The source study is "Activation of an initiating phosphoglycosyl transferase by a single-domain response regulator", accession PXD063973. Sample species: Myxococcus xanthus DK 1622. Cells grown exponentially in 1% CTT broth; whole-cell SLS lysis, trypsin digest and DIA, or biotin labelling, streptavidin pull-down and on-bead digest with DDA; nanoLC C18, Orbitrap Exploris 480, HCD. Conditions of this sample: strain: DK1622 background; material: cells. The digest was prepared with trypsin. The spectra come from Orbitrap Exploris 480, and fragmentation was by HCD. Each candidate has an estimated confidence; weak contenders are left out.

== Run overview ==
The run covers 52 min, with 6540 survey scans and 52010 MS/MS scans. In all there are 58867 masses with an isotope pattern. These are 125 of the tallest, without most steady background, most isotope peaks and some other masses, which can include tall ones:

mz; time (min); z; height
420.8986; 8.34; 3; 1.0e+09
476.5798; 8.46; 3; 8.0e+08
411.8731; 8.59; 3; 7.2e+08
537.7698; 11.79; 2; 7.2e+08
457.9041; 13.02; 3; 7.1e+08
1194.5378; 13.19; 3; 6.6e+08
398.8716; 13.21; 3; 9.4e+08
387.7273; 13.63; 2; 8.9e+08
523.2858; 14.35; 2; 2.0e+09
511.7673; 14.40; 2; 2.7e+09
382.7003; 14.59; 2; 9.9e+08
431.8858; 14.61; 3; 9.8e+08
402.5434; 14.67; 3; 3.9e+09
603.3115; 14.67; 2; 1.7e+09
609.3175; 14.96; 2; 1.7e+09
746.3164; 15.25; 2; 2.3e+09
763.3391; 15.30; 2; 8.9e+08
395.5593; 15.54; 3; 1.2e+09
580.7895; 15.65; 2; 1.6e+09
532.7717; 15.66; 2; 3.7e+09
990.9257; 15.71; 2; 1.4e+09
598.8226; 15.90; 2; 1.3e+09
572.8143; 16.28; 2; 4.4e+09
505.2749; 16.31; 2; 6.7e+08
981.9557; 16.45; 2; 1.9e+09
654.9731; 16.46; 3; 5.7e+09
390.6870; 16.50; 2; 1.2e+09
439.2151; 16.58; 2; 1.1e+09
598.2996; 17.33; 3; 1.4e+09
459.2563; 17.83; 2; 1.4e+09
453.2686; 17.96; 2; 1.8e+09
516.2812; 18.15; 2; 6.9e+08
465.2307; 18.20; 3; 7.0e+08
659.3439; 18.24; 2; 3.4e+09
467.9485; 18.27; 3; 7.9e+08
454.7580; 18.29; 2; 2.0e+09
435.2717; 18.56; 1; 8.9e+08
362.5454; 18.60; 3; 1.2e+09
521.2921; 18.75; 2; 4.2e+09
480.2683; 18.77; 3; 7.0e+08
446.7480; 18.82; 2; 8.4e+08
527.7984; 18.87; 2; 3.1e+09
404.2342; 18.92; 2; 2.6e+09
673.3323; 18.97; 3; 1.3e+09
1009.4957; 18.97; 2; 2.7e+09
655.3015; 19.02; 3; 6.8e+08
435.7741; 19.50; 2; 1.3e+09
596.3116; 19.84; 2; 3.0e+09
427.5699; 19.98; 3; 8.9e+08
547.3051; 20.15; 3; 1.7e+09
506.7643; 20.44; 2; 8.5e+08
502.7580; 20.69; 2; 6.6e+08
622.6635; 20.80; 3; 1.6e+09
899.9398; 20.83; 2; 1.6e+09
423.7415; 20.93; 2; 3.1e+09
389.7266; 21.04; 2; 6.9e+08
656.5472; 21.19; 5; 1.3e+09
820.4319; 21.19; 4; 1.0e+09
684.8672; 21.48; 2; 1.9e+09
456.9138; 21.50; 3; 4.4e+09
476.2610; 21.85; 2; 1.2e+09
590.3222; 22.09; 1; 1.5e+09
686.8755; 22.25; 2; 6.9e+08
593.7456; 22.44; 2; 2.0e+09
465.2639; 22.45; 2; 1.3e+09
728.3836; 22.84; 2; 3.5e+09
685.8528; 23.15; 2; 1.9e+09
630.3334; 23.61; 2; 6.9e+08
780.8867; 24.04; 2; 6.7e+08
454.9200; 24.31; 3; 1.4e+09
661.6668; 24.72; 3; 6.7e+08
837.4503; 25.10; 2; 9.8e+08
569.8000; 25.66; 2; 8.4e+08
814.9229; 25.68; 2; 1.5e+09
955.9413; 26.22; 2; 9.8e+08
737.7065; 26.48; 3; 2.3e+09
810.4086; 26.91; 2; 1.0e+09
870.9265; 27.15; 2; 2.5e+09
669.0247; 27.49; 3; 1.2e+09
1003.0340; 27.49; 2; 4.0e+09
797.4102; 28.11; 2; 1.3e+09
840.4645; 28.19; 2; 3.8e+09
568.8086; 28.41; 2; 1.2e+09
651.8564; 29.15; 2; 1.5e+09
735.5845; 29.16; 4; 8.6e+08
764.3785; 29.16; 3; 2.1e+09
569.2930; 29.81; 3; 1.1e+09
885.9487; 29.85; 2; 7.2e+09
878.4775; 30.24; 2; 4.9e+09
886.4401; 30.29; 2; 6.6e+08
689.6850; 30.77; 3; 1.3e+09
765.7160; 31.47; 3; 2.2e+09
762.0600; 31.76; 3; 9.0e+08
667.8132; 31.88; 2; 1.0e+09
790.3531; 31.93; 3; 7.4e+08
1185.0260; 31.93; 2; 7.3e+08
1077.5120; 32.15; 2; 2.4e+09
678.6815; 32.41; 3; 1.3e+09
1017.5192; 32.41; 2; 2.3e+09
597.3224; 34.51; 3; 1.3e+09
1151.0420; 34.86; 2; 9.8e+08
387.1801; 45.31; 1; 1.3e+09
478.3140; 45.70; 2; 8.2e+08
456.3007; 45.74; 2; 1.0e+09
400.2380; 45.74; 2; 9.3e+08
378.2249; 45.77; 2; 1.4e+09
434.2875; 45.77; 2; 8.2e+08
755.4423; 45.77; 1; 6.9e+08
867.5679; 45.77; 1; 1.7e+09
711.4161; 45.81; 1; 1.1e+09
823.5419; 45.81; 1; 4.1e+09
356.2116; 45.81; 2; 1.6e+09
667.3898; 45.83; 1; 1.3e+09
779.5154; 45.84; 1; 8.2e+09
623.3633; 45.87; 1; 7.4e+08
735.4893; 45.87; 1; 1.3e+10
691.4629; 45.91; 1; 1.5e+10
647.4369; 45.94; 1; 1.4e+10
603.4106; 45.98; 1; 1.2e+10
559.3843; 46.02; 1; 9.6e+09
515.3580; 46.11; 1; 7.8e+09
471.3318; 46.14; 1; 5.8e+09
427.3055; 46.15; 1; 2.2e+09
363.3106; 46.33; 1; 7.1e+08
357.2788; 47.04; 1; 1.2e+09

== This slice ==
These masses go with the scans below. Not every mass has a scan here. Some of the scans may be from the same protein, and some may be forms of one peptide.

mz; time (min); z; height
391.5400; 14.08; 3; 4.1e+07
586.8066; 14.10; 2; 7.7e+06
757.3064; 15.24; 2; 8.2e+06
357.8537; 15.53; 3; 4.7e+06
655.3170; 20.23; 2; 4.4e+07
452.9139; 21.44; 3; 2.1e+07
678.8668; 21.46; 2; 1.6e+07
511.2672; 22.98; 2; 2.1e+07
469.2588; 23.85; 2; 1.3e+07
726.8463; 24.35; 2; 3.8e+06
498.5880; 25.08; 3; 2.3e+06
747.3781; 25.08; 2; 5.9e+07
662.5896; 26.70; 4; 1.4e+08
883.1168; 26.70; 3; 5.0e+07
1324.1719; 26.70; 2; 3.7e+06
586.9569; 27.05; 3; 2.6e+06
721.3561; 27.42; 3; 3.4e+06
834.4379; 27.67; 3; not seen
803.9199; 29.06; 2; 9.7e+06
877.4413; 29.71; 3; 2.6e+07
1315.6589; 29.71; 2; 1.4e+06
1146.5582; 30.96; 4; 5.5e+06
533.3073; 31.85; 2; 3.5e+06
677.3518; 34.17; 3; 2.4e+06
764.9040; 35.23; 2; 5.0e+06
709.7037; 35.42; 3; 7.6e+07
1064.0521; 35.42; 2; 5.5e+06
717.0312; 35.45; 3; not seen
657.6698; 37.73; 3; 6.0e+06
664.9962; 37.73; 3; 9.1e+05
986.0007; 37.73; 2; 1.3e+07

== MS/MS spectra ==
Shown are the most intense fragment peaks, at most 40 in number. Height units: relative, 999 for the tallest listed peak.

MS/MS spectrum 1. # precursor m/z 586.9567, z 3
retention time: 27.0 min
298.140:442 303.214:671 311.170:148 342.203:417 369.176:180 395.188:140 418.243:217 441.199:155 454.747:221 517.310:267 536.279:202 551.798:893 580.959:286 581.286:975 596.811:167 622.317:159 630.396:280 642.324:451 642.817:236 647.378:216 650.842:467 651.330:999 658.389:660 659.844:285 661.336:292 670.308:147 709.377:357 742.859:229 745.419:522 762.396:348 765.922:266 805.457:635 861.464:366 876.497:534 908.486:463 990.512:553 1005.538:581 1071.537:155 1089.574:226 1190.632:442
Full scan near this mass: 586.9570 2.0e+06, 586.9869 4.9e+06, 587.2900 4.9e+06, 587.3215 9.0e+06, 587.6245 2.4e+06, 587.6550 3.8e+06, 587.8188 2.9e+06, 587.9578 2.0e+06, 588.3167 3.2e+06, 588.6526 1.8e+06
Leading candidate: QDTLETYYDLVDKR (99%)
Protein: 4-hydroxyphenylpyruvate dioxygenase (hppD, Q1D8M0)
Fragment ions:
303.214 y2
418.243 y3
441.199 b4-NH3
454.747 y7(2+)
517.310 y4
536.279 y8(2+)
580.959 prec-H2O(3+)
581.286 prec-NH3(3+)
630.396 y5
642.324 y10-H2O(2+)
642.817 y10-NH3(2+)
651.330 y10(2+)
670.308 b6-H2O
745.419 y6
908.486 y7

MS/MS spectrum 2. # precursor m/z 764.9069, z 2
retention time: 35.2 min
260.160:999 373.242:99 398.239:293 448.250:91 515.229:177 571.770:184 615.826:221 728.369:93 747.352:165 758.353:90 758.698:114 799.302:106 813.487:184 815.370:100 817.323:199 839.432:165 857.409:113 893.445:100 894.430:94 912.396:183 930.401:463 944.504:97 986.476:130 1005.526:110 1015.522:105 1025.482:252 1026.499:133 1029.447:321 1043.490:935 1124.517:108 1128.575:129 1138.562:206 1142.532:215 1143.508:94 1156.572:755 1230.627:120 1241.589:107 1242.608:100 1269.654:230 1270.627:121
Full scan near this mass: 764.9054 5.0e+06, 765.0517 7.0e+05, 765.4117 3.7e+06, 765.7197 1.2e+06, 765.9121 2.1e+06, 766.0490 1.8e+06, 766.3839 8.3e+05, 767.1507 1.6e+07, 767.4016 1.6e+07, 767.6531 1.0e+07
Leading candidate: ILIDGSEEEGLLLQ (85%); or none of these (15%)
Protein: 4-hydroxyphenylpyruvate dioxygenase (hppD, Q1D8M0)
Fragment ions:
260.160 y2
373.242 y3
728.369 b7
857.409 b8
986.476 b9
1025.482 b10-H2O
1043.490 b10
1128.575 a11
1138.562 b11-H2O
1156.572 b11
1269.654 b12

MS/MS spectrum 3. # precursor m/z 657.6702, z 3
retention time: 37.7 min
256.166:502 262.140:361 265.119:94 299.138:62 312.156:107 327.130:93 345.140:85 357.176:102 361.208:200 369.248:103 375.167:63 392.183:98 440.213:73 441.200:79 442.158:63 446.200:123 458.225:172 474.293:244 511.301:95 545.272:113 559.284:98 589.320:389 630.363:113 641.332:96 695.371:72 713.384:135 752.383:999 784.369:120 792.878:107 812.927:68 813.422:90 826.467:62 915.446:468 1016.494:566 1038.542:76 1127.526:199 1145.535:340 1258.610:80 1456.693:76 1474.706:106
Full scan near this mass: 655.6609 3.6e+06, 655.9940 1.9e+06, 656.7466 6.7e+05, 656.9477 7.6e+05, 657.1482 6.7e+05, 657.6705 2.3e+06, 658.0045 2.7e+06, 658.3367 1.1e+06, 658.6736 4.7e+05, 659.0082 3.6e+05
Leading candidate: GVVLQDTLETYYDLVDK (99%)
Protein: 4-hydroxyphenylpyruvate dioxygenase (hppD, Q1D8M0)
Fragment ions:
256.166 b3
262.140 y2
265.119 internal-TY
327.130 internal-QDT-H2O
345.140 internal-QDT
357.176 internal-LQD
361.208 y3
369.248 b4
392.183 internal-YDL
442.158 internal-YYD
458.225 y7(2+)
474.293 y4
589.320 y5
695.371 b7-H2O
713.384 b7
752.383 y6
792.878 y13-H2O(2+)
826.467 b8
915.446 y7
1016.494 y8
1038.542 b10-H2O
1127.526 y9-H2O
1145.535 y9
1258.610 y10
1456.693 y12-H2O
1474.706 y12

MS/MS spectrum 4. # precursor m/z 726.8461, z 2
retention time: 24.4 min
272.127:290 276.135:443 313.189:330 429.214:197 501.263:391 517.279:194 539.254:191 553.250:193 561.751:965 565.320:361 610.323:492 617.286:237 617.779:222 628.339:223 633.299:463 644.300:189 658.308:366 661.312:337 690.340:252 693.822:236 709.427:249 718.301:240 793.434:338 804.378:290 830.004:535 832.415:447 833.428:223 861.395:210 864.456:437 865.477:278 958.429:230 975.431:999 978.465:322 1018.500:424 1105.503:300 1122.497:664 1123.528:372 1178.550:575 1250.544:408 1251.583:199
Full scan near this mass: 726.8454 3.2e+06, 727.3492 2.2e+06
Leading candidate: KGNEGFGNGNFQAL (99%)
Protein: 4-hydroxyphenylpyruvate dioxygenase (hppD, Q1D8M0)
Fragment ions:
313.189 y3-H2O
429.214 b4
561.751 b11(2+)
633.299 b6
661.312 b13(2+)
804.378 b8
861.395 b9
975.431 b10
1122.497 b11
1250.544 b12

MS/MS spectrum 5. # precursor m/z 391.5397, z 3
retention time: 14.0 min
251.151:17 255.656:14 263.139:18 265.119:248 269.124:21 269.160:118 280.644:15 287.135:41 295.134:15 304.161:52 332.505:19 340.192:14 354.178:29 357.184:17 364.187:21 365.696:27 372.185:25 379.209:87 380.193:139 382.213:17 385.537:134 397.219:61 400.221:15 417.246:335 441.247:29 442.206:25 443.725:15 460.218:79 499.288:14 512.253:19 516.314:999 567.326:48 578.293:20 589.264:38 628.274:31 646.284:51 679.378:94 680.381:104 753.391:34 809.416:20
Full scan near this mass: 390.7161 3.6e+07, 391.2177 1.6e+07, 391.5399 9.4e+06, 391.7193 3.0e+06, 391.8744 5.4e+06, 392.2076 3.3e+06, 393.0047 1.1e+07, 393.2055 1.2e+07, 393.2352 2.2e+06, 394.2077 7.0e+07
Leading candidate: QYKGEGIQHL (99%)
Protein: 4-hydroxyphenylpyruvate dioxygenase (hppD, Q1D8M0)
Fragment ions:
251.151 y2-H2O
255.656 y4(2+)
269.160 y2
295.134 b5-NH3(2+)
372.185 internal-KGEG
379.209 y3-H2O
380.193 y3-NH3
385.537 prec-H2O(3+)
397.219 y3
441.247 y8(2+)
443.725 b8-H2O(2+)
460.218 b4-NH3
512.253 b9-H2O(2+)
567.326 y5
589.264 b5-NH3
646.284 b6-NH3
753.391 y7

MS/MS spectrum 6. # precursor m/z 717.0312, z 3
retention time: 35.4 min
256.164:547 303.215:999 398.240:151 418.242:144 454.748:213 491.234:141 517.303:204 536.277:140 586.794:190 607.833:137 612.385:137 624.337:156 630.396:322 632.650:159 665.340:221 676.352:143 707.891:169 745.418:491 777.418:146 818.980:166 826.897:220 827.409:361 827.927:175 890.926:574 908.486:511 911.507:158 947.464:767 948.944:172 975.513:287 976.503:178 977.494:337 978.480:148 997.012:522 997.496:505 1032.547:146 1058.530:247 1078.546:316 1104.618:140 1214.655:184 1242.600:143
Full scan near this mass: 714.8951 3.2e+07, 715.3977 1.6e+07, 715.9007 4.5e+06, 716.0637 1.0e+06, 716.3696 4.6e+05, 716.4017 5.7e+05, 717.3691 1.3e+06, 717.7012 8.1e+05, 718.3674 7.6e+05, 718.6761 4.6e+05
Against scan 1, the neutral mass is about 390.22 Da heavier. Recurring here: that scan's y2, y3, y4, y5, y6, y7, y7(2+) and y8(2+).
Leading candidate: GVVLQDTLETYYDLVDKR and a sodium ion in place of a proton (+21.982 Da), position not fixed by the fragments (90%)
Protein: 4-hydroxyphenylpyruvate dioxygenase (hppD, Q1D8M0)
Fragment ions:
256.164 b3
303.215 y2
418.242 y3
454.748 y7(2+)
517.303 y4
536.277 y8(2+)
586.794 y9(2+)
612.385 y5-H2O
630.396 y5
745.418 y6
826.897 y13(2+)
890.926 y14(2+)
908.486 y7
947.464 y15(2+)
977.494 b9
997.012 y16(2+)
1078.546 b10

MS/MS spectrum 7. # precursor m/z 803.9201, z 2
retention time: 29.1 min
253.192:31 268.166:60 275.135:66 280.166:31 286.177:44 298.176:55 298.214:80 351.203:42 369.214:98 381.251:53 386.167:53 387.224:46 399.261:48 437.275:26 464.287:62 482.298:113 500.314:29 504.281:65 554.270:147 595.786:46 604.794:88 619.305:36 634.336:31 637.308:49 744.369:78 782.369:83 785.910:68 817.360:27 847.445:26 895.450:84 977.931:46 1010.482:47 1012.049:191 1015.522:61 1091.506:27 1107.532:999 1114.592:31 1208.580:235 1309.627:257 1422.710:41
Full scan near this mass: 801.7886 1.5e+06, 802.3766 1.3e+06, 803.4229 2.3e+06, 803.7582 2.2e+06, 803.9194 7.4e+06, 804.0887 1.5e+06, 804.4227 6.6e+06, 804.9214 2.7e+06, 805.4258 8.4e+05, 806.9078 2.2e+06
Leading candidate: LALTTPDIYDTVER (99%)
Protein: 4-hydroxyphenylpyruvate dioxygenase (hppD, Q1D8M0)
Fragment ions:
268.166 internal-ALT-H2O
286.177 internal-ALT
298.214 b3
381.251 b4-H2O
387.224 internal-ALTT
399.261 b4
482.298 b5-H2O
504.281 y4
554.270 y9(2+)
595.786 y10-H2O(2+)
604.794 y10(2+)
619.305 y5
782.369 y6
895.450 y7
1010.482 y8
1107.532 y9
1208.580 y10
1309.627 y11
1422.710 y12

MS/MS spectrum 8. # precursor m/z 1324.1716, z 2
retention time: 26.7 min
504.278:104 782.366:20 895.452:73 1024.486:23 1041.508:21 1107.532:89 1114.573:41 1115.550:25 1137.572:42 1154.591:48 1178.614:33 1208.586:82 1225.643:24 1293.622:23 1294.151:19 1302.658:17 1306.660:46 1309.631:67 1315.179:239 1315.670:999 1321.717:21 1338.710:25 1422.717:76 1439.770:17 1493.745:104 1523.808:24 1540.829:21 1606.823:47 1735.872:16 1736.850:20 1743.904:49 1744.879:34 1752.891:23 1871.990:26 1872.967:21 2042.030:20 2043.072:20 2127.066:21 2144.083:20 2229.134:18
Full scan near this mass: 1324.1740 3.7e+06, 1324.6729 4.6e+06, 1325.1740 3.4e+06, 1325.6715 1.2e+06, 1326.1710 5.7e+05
Against scan 7, this peptide measures about 1040.50 Da heavier. Recurring here: that scan's y4, y6, y7, y9, y10, y11 and y12. Moved by the same mass: that scan's b3 to 1338.710 (b12 here), b4 to 1439.770 (b13 here).
Leading candidate: QYKGEGIQHLALTTPDIYDTVER (99%)
Protein: 4-hydroxyphenylpyruvate dioxygenase (hppD, Q1D8M0)
Fragment ions:
504.278 y4
782.366 y6
895.452 y7
1024.486 b9-NH3
1041.508 b9
1107.532 y9
1114.573 y20(2+)
1137.572 b10-NH3
1154.591 b10
1178.614 y21(2+)
1208.586 y10
1225.643 b11
1309.631 y11
1315.179 prec-H2O(2+)
1315.670 prec-NH3(2+)
1338.710 b12
1422.717 y12
1439.770 b13
1493.745 y13
1523.808 b14-NH3
1540.829 b14
1606.823 y14
1735.872 b16-NH3
1743.904 y15
1752.891 b16
2042.030 y18
2127.066 b19-NH3
2144.083 b19

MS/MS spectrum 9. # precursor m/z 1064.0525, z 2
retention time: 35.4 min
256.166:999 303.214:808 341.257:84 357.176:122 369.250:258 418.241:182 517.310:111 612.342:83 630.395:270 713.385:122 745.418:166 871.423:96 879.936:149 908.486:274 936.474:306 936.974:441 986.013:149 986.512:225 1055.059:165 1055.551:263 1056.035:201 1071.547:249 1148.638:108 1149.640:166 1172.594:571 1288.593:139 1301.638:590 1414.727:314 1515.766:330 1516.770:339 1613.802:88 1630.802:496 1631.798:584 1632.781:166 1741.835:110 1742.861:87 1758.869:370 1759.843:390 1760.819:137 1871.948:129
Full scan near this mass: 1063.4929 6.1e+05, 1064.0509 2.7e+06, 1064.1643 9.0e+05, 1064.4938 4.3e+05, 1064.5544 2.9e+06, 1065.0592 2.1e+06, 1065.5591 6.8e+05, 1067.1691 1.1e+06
Relative to scan 6, the neutral mass is about 21.98 Da lighter. The peaks in common include that scan's b3, y2, y3, y4, y5, y6 and y7. Shifted by that mass, divided by the ion's charge: scan 6's y14(2+) to 879.936, y15(2+) to 936.474, y16(2+) to 986.013.
Leading candidate: GVVLQDTLETYYDLVDKR (99%)
Protein: 4-hydroxyphenylpyruvate dioxygenase (hppD, Q1D8M0)
Fragment ions:
256.166 b3
303.214 y2
341.257 a4
357.176 internal-LQD
369.250 b4
418.241 y3
517.310 y4
612.342 b6
630.395 y5
713.385 b7
745.418 y6
871.423 y14-NH3(2+)
879.936 y14(2+)
908.486 y7
936.474 y15(2+)
936.974 y15(2+)+i
986.013 y16(2+)
986.512 y16(2+)+i
1055.059 prec-H2O(2+)
1055.551 prec-NH3(2+)
1071.547 y8
1172.594 y9
1301.638 y10
1414.727 y11
1515.766 y12
1516.770 y12+i
1630.802 y13
1631.798 y13+i
1741.835 y14-NH3
1758.869 y14
1871.948 y15

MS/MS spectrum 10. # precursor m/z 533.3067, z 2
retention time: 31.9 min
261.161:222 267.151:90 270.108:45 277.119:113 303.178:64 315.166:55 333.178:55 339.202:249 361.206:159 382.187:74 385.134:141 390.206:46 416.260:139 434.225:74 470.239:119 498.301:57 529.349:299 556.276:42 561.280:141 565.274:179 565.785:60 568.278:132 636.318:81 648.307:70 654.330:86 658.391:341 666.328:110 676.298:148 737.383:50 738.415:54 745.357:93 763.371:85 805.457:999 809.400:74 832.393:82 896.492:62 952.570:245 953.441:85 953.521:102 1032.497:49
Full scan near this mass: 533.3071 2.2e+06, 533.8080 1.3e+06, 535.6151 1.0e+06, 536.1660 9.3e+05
Leading candidate: IFFEIIQR (99%)
Protein: 4-hydroxyphenylpyruvate dioxygenase (hppD, Q1D8M0)
Fragment ions:
261.161 b2
303.178 y2
390.206 internal-FEI
416.260 y3
529.349 y4
658.391 y5
805.457 y6

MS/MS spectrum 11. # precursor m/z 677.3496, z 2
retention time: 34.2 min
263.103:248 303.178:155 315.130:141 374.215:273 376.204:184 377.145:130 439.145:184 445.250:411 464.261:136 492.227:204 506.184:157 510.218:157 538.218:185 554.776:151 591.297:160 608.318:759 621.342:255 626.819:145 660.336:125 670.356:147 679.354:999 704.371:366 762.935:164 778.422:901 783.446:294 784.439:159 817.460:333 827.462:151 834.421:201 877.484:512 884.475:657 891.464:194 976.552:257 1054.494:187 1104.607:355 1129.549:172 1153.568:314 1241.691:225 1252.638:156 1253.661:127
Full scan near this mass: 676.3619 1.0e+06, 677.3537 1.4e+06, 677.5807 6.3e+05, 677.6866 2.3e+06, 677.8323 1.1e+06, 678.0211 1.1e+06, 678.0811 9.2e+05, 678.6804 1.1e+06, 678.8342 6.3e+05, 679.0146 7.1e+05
Leading candidate: no peptide assigned
Seems to contain ions of: DFNEALVHQVVVAYAAGAR (3+), giving b2 263.103, y3 303.178, y4 374.215, b3 377.145, y5 445.250, b4 506.184, y6 608.318, y7 679.354, y8 778.422, y9 877.484, y10 976.552, b9 1054.494, b10 1153.568, b11 1252.638

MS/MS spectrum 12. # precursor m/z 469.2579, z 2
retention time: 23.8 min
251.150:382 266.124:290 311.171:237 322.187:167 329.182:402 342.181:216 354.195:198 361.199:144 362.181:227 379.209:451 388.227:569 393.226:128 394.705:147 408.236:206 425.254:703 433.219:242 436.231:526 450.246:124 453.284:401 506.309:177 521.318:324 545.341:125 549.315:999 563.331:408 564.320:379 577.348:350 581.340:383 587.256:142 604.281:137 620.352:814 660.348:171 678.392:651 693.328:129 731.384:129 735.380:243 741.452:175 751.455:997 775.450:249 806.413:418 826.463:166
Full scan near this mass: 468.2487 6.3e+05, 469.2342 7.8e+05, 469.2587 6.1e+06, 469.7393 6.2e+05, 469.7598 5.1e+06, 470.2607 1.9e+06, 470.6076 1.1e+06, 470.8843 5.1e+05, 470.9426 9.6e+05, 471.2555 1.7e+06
Leading candidate: GEGIQHLAL (99%)
Protein: 4-hydroxyphenylpyruvate dioxygenase (hppD, Q1D8M0)
Fragment ions:
322.187 internal-HLA
379.209 internal-IQH
394.705 b8-H2O(2+)
436.231 internal-GIQH
450.246 internal-QHLA
453.284 y4
564.320 y5-NH3
581.340 y5
604.281 b6-H2O
735.380 b7
751.455 y7
806.413 b8

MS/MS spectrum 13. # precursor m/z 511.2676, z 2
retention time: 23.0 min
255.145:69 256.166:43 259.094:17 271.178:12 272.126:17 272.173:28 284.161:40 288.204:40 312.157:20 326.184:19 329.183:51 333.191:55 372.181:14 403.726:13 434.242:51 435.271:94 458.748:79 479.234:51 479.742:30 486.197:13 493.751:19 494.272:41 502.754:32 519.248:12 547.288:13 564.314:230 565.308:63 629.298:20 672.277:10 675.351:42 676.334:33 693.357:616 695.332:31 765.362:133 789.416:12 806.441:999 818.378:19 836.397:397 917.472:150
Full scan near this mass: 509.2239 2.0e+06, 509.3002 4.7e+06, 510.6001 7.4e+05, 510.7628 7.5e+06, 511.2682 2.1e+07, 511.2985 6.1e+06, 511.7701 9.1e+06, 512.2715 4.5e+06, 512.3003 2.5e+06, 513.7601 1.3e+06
Leading candidate: SQIEEFIR (99%)
Protein: 4-hydroxyphenylpyruvate dioxygenase (hppD, Q1D8M0)
Fragment ions:
259.094 internal-EE
271.178 y2-NH3
288.204 y2
312.157 b3-NH3
329.183 b3
403.726 y6(2+)
435.271 y3
458.748 y7-H2O(2+)
502.754 prec-NH3(2+)
519.248 internal-IEEF
547.288 y4-NH3
564.314 y4
675.351 y5-H2O
676.334 y5-NH3
693.357 y5
789.416 y6-NH3
806.441 y6
917.472 y7-NH3
Another precursor seems to contribute: ALAAEMTWK (2+), giving b3 256.166, y2 333.191, y3 434.242, y6 765.362, y7 836.397

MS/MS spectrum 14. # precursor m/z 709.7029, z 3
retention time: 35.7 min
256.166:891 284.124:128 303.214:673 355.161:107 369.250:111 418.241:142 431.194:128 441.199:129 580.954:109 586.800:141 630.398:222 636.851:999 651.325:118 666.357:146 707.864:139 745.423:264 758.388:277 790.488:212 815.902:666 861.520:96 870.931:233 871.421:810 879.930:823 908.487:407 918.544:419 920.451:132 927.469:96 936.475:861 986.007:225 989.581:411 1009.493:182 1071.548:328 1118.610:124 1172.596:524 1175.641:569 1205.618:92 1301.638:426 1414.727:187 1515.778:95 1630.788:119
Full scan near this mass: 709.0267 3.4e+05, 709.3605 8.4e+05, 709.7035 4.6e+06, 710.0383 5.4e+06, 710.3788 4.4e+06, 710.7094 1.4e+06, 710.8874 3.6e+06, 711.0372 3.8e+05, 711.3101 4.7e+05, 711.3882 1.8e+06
The same neutral mass as scan 9, at another charge and at about the same time. Recurring here: scan 9's y9, y10, y11, y12, y13, y14(2+), y15(2+) and y16(2+).
Leading candidate: GVVLQDTLETYYDLVDKR (99%)
Protein: 4-hydroxyphenylpyruvate dioxygenase (hppD, Q1D8M0)
Fragment ions:
256.166 b3
303.214 y2
369.250 b4
418.241 y3
586.800 y9(2+)
630.398 y5
651.325 y10(2+)
707.864 y11(2+)
745.423 y6
758.388 y12(2+)
815.902 y13(2+)
870.931 y14-H2O(2+)
871.421 y14-NH3(2+)
879.930 y14(2+)
908.487 y7
927.469 y15-H2O(2+)
936.475 y15(2+)
986.007 y16(2+)
1071.548 y8
1172.596 y9
1301.638 y10
1414.727 y11
1515.778 y12
1630.788 y13

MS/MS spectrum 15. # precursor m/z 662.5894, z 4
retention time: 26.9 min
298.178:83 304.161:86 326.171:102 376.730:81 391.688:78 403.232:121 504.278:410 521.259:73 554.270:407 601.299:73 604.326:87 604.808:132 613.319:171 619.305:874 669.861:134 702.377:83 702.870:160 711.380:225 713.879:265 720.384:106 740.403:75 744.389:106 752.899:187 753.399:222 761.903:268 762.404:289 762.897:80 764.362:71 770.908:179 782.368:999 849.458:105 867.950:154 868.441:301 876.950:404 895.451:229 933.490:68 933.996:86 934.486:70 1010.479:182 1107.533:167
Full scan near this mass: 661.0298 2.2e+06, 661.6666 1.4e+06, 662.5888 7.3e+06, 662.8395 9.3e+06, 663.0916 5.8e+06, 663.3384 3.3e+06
Same neutral mass as scan 8, in a different charge state and at about the same time. Shared peaks include scan 8's y4, y6, y7 and y9.
Leading candidate: QYKGEGIQHLALTTPDIYDTVER (99%)
Protein: 4-hydroxyphenylpyruvate dioxygenase (hppD, Q1D8M0)
Fragment ions:
304.161 y2
326.171 internal-PDI
391.688 y6(2+)
403.232 y3
504.278 y4
521.259 b9(2+)
554.270 y9(2+)
601.299 y5-H2O
604.808 b11-NH3(2+)
613.319 b11(2+)
619.305 y5
669.861 b12(2+)
711.380 b13-H2O(2+)
720.384 b13(2+)
761.903 b14-H2O(2+)
762.404 b14-H2O(2+)+i
764.362 y6-H2O
770.908 b14(2+)
782.368 y6
867.950 b16-H2O(2+)
868.441 b16-NH3(2+)
876.950 b16(2+)
895.451 y7
933.490 b17(2+)
933.996 b17(2+)+i
1010.479 y8
1107.533 y9

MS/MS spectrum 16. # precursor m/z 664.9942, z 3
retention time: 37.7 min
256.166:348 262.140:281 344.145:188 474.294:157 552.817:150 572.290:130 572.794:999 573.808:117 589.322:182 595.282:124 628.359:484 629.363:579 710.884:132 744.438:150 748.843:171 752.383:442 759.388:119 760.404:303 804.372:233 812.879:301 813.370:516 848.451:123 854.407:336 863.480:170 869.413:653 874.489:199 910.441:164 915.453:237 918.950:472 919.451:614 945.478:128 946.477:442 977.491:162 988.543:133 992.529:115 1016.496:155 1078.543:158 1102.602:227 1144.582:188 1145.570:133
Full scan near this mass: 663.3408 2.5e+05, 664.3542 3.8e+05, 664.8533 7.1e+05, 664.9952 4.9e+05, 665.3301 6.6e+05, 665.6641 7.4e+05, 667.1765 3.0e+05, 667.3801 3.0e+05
Relative to scan 3, this peptide measures about 21.97 Da heavier. Shared peaks include that scan's b3, y2, y4, y5, y6, y7 and y8. Shifted by that mass: that scan's b8 to 848.451.
Leading candidate: GVVLQDTLETYYDLVDK plus a sodium ion in place of a proton (+21.982 Da), site not determined (90%)
Protein: 4-hydroxyphenylpyruvate dioxygenase (hppD, Q1D8M0)
Fragment ions:
256.166 b3
262.140 y2
474.294 y4
572.290 y5-NH3
589.322 y5
748.843 y12(2+)
752.383 y6
812.879 y13(2+)
848.451 b8
869.413 y14(2+)
910.441 y15-NH3(2+)
915.453 y7
918.950 y15(2+)
919.451 y15(2+)+i
977.491 b9
1016.496 y8
1078.543 b10

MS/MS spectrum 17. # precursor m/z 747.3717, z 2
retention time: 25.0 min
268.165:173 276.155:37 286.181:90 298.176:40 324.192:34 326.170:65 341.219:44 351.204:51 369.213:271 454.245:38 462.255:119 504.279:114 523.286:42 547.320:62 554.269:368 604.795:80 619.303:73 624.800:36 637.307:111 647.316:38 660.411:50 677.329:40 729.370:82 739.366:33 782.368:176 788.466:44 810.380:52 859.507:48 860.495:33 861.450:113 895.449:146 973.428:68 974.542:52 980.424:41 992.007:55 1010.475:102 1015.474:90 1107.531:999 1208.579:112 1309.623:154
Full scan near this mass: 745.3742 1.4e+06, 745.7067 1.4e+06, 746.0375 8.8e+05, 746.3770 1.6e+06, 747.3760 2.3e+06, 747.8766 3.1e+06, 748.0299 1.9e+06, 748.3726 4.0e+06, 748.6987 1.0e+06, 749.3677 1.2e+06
Relative to scan 7, this peptide measures about 113.10 Da lighter. Recurring here: scan 7's y6, y7, y8, y9, y9(2+), y10, y10(2+) and y11.
Leading candidate: ALTTPDIYDTVER (90%)
Protein: 4-hydroxyphenylpyruvate dioxygenase (hppD, Q1D8M0)
Fragment ions:
268.165 b3-H2O
286.181 b3
326.170 internal-PDI
369.213 b4-H2O
504.279 y4
554.269 y9(2+)
604.795 y10(2+)
619.303 y5
782.368 y6
895.449 y7
1010.475 y8
1107.531 y9
1208.579 y10
1309.623 y11

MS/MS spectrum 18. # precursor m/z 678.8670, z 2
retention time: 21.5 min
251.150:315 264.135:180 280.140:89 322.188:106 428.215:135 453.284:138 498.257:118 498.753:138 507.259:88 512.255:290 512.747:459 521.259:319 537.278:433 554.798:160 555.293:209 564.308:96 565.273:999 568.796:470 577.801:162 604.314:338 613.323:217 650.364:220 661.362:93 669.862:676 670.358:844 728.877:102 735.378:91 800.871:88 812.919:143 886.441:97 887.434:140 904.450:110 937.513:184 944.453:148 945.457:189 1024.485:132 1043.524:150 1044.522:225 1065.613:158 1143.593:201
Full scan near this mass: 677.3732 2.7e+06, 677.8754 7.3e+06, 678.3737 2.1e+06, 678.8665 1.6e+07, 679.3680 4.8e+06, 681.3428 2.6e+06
Leading candidate: QYKGEGIQHLAL (99%)
Protein: 4-hydroxyphenylpyruvate dioxygenase (hppD, Q1D8M0)
Fragment ions:
251.150 internal-HL
264.135 a2
322.188 internal-HLA
428.215 internal-EGIQ
453.284 y4
512.255 b9-H2O(2+)
512.747 b9-NH3(2+)
521.259 b9(2+)
564.308 y5-NH3
568.796 b10-H2O(2+)
577.801 b10(2+)
604.314 b11-H2O(2+)
613.323 b11(2+)
669.862 prec-H2O(2+)
670.358 prec-NH3(2+)
886.441 b8-H2O
887.434 b8-NH3
904.450 b8
937.513 y9
1024.485 b9-NH3
1065.613 y10

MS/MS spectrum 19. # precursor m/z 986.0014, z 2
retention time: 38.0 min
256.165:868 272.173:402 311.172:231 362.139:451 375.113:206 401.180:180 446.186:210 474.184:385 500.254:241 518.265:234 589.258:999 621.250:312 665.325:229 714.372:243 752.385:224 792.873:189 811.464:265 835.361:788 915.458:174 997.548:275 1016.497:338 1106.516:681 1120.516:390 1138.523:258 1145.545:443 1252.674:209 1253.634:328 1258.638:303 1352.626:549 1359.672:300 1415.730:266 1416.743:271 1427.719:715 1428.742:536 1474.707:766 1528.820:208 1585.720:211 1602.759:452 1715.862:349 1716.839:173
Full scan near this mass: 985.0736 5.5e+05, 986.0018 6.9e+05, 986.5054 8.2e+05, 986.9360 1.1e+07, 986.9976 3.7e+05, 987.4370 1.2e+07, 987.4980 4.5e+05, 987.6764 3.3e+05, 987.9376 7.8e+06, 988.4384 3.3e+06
Same neutral mass as scan 3, in a different charge state and at about the same time. Shared peaks include scan 3's b3, y6, y7, y8, y9, y10 and y12.
Leading candidate: GVVLQDTLETYYDLVDK (99%)
Protein: 4-hydroxyphenylpyruvate dioxygenase (hppD, Q1D8M0)
Fragment ions:
256.165 b3
752.385 y6
792.873 y13-H2O(2+)
915.458 y7
1016.497 y8
1145.545 y9
1258.638 y10
1359.672 y11
1474.707 y12
1585.720 y13-NH3
1602.759 y13
1715.862 y14

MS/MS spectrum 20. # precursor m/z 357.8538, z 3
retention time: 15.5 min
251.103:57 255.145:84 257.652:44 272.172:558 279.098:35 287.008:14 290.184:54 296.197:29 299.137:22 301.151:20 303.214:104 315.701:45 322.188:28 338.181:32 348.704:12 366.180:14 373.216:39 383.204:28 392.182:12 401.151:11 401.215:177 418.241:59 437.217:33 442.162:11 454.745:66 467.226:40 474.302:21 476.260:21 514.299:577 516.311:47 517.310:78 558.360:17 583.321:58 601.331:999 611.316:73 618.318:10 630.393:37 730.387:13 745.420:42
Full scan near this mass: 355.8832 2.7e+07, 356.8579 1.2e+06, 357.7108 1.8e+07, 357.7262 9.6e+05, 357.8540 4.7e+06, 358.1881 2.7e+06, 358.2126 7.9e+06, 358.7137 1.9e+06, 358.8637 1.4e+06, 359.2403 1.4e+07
Relative to scan 1, this peptide measures about 687.31 Da lighter. The peaks in common include that scan's y2, y3, y4, y5, y6 and y7(2+).
Leading candidate: YYDLVDKR (99%)
Protein: 4-hydroxyphenylpyruvate dioxygenase (hppD, Q1D8M0)
Fragment ions:
299.137 a2
303.214 y2
315.701 y5(2+)
373.216 y6(2+)
401.215 y3-NH3
418.241 y3
442.162 b3
454.745 y7(2+)
517.310 y4
630.393 y5
745.420 y6

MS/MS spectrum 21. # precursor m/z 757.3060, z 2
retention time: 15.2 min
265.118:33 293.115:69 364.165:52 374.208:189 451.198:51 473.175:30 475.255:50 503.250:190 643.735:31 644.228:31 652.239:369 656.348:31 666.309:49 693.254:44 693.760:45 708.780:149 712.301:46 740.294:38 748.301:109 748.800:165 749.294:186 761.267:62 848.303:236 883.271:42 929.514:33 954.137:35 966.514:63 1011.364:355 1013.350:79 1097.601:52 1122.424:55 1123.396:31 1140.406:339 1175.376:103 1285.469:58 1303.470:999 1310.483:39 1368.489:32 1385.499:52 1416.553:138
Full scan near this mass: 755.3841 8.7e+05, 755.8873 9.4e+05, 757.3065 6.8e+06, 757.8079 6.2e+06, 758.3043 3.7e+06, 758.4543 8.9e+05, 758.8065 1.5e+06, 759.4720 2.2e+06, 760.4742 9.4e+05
Leading candidate: unidentified

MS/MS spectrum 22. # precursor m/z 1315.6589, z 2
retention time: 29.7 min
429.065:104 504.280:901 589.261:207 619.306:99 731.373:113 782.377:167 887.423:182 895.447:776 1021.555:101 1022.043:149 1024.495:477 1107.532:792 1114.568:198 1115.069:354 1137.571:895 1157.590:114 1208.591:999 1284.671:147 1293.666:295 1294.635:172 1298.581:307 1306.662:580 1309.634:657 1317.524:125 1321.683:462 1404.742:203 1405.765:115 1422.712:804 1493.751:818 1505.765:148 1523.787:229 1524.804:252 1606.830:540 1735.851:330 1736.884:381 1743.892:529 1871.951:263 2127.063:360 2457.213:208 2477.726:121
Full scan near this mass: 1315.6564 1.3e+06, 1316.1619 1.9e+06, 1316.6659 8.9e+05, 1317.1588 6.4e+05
Compared with scan 15, the neutral mass is about 17.03 Da lighter. Recurring here: scan 15's y4, y5, y6, y7 and y9.
Leading candidate: (pyro)-QYKGEGIQHLALTTPDIYDTVER (99%)
Protein: 4-hydroxyphenylpyruvate dioxygenase (hppD, Q1D8M0)
Fragment ions:
504.280 y4
589.261 b5
619.306 y5
782.377 y6
887.423 b8
895.447 y7
1024.495 b9
1107.532 y9
1114.568 b20(2+)
1115.069 b20(2+)+i
1137.571 b10
1208.591 b11
1306.662 prec-H2O(2+)
1309.634 y11
1321.683 b12
1404.742 b13-H2O
1422.712 b13
1493.751 y13
1505.765 b14-H2O
1523.787 b14
1606.830 y14
1735.851 b16
1743.892 y15
1871.951 y16
2127.063 b19

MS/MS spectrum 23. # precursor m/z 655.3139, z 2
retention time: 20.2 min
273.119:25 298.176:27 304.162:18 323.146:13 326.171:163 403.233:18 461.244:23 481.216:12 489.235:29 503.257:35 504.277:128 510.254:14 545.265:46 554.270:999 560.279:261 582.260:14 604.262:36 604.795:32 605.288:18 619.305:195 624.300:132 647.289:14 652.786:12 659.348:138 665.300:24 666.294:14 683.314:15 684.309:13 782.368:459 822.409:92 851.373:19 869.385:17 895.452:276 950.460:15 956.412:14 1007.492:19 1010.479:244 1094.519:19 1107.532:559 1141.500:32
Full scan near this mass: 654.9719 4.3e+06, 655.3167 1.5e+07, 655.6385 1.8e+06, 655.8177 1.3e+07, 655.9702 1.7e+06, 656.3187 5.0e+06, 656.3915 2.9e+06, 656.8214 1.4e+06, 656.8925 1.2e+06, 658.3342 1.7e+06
Relative to scan 17, this peptide measures about 184.12 Da lighter. Shared peaks include that scan's y4, y5, y6, y7, y8, y9, y9(2+) and y10(2+).
Leading candidate: TTPDIYDTVER (99%)
Protein: 4-hydroxyphenylpyruvate dioxygenase (hppD, Q1D8M0)
Fragment ions:
304.162 y2
326.171 internal-PDI
403.233 y3
489.235 internal-PDIY
504.277 y4
510.254 b5-H2O
545.265 y9-H2O(2+)
554.270 y9(2+)
604.262 internal-PDIYD
604.795 y10(2+)
619.305 y5
782.368 y6
895.452 y7
1010.479 y8
1107.532 y9

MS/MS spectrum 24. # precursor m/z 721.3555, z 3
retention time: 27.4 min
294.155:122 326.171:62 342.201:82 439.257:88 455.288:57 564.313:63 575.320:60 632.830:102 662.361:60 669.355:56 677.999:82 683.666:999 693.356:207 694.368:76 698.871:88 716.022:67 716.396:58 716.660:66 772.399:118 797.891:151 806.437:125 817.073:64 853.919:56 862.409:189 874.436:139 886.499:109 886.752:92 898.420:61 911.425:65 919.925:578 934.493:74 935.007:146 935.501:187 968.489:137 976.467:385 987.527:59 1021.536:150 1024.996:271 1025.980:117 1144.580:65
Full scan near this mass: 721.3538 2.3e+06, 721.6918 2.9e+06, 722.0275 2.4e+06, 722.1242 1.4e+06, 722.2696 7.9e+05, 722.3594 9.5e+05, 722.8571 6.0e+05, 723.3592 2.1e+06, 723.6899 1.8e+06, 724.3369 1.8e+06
Compared with scan 13, this peptide measures about 1140.52 Da heavier. Shared peaks include scan 13's y4, y5 and y6.
Leading candidate: IPLN(deam)ESQDDKSQIEEFIR (99%)
Protein: 4-hydroxyphenylpyruvate dioxygenase (hppD, Q1D8M0)
Fragment ions:
326.171 internal-PLN(deam)
439.257 b4
564.313 y4
575.320 y9(2+)
632.830 y10(2+)
683.666 y17(3+)
693.356 y5
797.891 y13(2+)
806.437 y6
862.409 y14(2+)
898.420 b8
911.425 y15-NH3(2+)
919.925 y15(2+)
934.493 y7
976.467 y16(2+)
1021.536 y8
1024.996 y17(2+)

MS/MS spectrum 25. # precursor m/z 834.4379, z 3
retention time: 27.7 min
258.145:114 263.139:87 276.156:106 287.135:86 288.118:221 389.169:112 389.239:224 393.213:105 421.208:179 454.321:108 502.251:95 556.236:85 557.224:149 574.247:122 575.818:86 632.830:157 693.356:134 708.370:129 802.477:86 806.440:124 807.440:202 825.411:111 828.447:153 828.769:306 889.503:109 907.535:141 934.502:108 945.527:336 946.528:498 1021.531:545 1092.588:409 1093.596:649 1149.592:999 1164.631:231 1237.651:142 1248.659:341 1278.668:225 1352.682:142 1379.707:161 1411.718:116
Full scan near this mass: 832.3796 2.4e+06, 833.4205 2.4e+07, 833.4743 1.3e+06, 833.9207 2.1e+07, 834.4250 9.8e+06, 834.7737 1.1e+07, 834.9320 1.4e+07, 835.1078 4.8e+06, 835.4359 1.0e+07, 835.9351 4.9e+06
Against scan 24, the neutral mass is about 339.25 Da heavier. Shared peaks include that scan's y5, y6, y7, y8 and y10(2+). Moved by the same mass: scan 24's b8 to 1237.651 (b11 here).
Leading candidate: AIRIPLNESQDDKSQIEEFIR (90%)
Protein: 4-hydroxyphenylpyruvate dioxygenase (hppD, Q1D8M0)
Fragment ions:
632.830 y10(2+)
693.356 y5
806.440 y6
828.769 prec-NH3(3+)
907.535 b8
934.502 y7
1021.531 y8
1237.651 b11
1352.682 b12
Another precursor seems to contribute: SEATNAFGSGELILEK (2+), giving y2 276.156, b3 288.118, b4 389.169, y3 389.239, b6 574.247, y9 945.527, y10 1092.588

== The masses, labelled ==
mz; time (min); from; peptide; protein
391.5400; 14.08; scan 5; QYKGEGIQHL; hppD
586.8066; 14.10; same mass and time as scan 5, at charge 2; QYKGEGIQHL; hppD
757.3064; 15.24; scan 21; no label; -
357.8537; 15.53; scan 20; YYDLVDKR; hppD
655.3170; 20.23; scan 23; TTPDIYDTVER; hppD
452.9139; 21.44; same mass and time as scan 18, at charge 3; QYKGEGIQHLAL; hppD
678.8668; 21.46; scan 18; QYKGEGIQHLAL; hppD
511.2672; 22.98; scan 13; SQIEEFIR; hppD
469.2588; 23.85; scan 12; GEGIQHLAL; hppD
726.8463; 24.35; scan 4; KGNEGFGNGNFQAL; hppD
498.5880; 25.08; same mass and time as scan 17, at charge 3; ALTTPDIYDTVER; hppD
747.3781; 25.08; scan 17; ALTTPDIYDTVER; hppD
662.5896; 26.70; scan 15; QYKGEGIQHLALTTPDIYDTVER; hppD
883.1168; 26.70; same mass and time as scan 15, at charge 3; QYKGEGIQHLALTTPDIYDTVER; hppD
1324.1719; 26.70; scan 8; QYKGEGIQHLALTTPDIYDTVER; hppD
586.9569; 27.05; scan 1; QDTLETYYDLVDKR; hppD
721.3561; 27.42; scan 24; IPLN(deam)ESQDDKSQIEEFIR; hppD
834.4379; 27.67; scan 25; AIRIPLNESQDDKSQIEEFIR; hppD
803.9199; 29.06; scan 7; LALTTPDIYDTVER; hppD
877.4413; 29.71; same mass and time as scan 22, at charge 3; (pyro)-QYKGEGIQHLALTTPDIYDTVER; hppD
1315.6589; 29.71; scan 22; (pyro)-QYKGEGIQHLALTTPDIYDTVER; hppD
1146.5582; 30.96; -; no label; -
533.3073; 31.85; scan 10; IFFEIIQR; hppD
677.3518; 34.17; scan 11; no label; -
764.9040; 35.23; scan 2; ILIDGSEEEGLLLQ; hppD
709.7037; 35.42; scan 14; GVVLQDTLETYYDLVDKR; hppD
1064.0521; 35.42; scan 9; GVVLQDTLETYYDLVDKR; hppD
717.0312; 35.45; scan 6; GVVLQDTLETYYDLVDKR + a sodium ion in place of a proton (+21.982 Da) (site open); hppD
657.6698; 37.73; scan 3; GVVLQDTLETYYDLVDK; hppD
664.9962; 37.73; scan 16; GVVLQDTLETYYDLVDK with a sodium ion in place of a proton (+21.982 Da); the site is not settled; hppD
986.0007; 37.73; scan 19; GVVLQDTLETYYDLVDK; hppD

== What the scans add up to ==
- Scans 1, 2, 3, 4, 5, 6, 7, 8, 9, 10, 12, 13, 14, 15, 16, 17, 18, 19, 20, 22, 23, 24 and 25: 17 peptides of 4-hydroxyphenylpyruvate dioxygenase (hppD, Q1D8M0). These scans cover residues 212-255, 260-277, 293-306 and 316-337 of its 354 residues.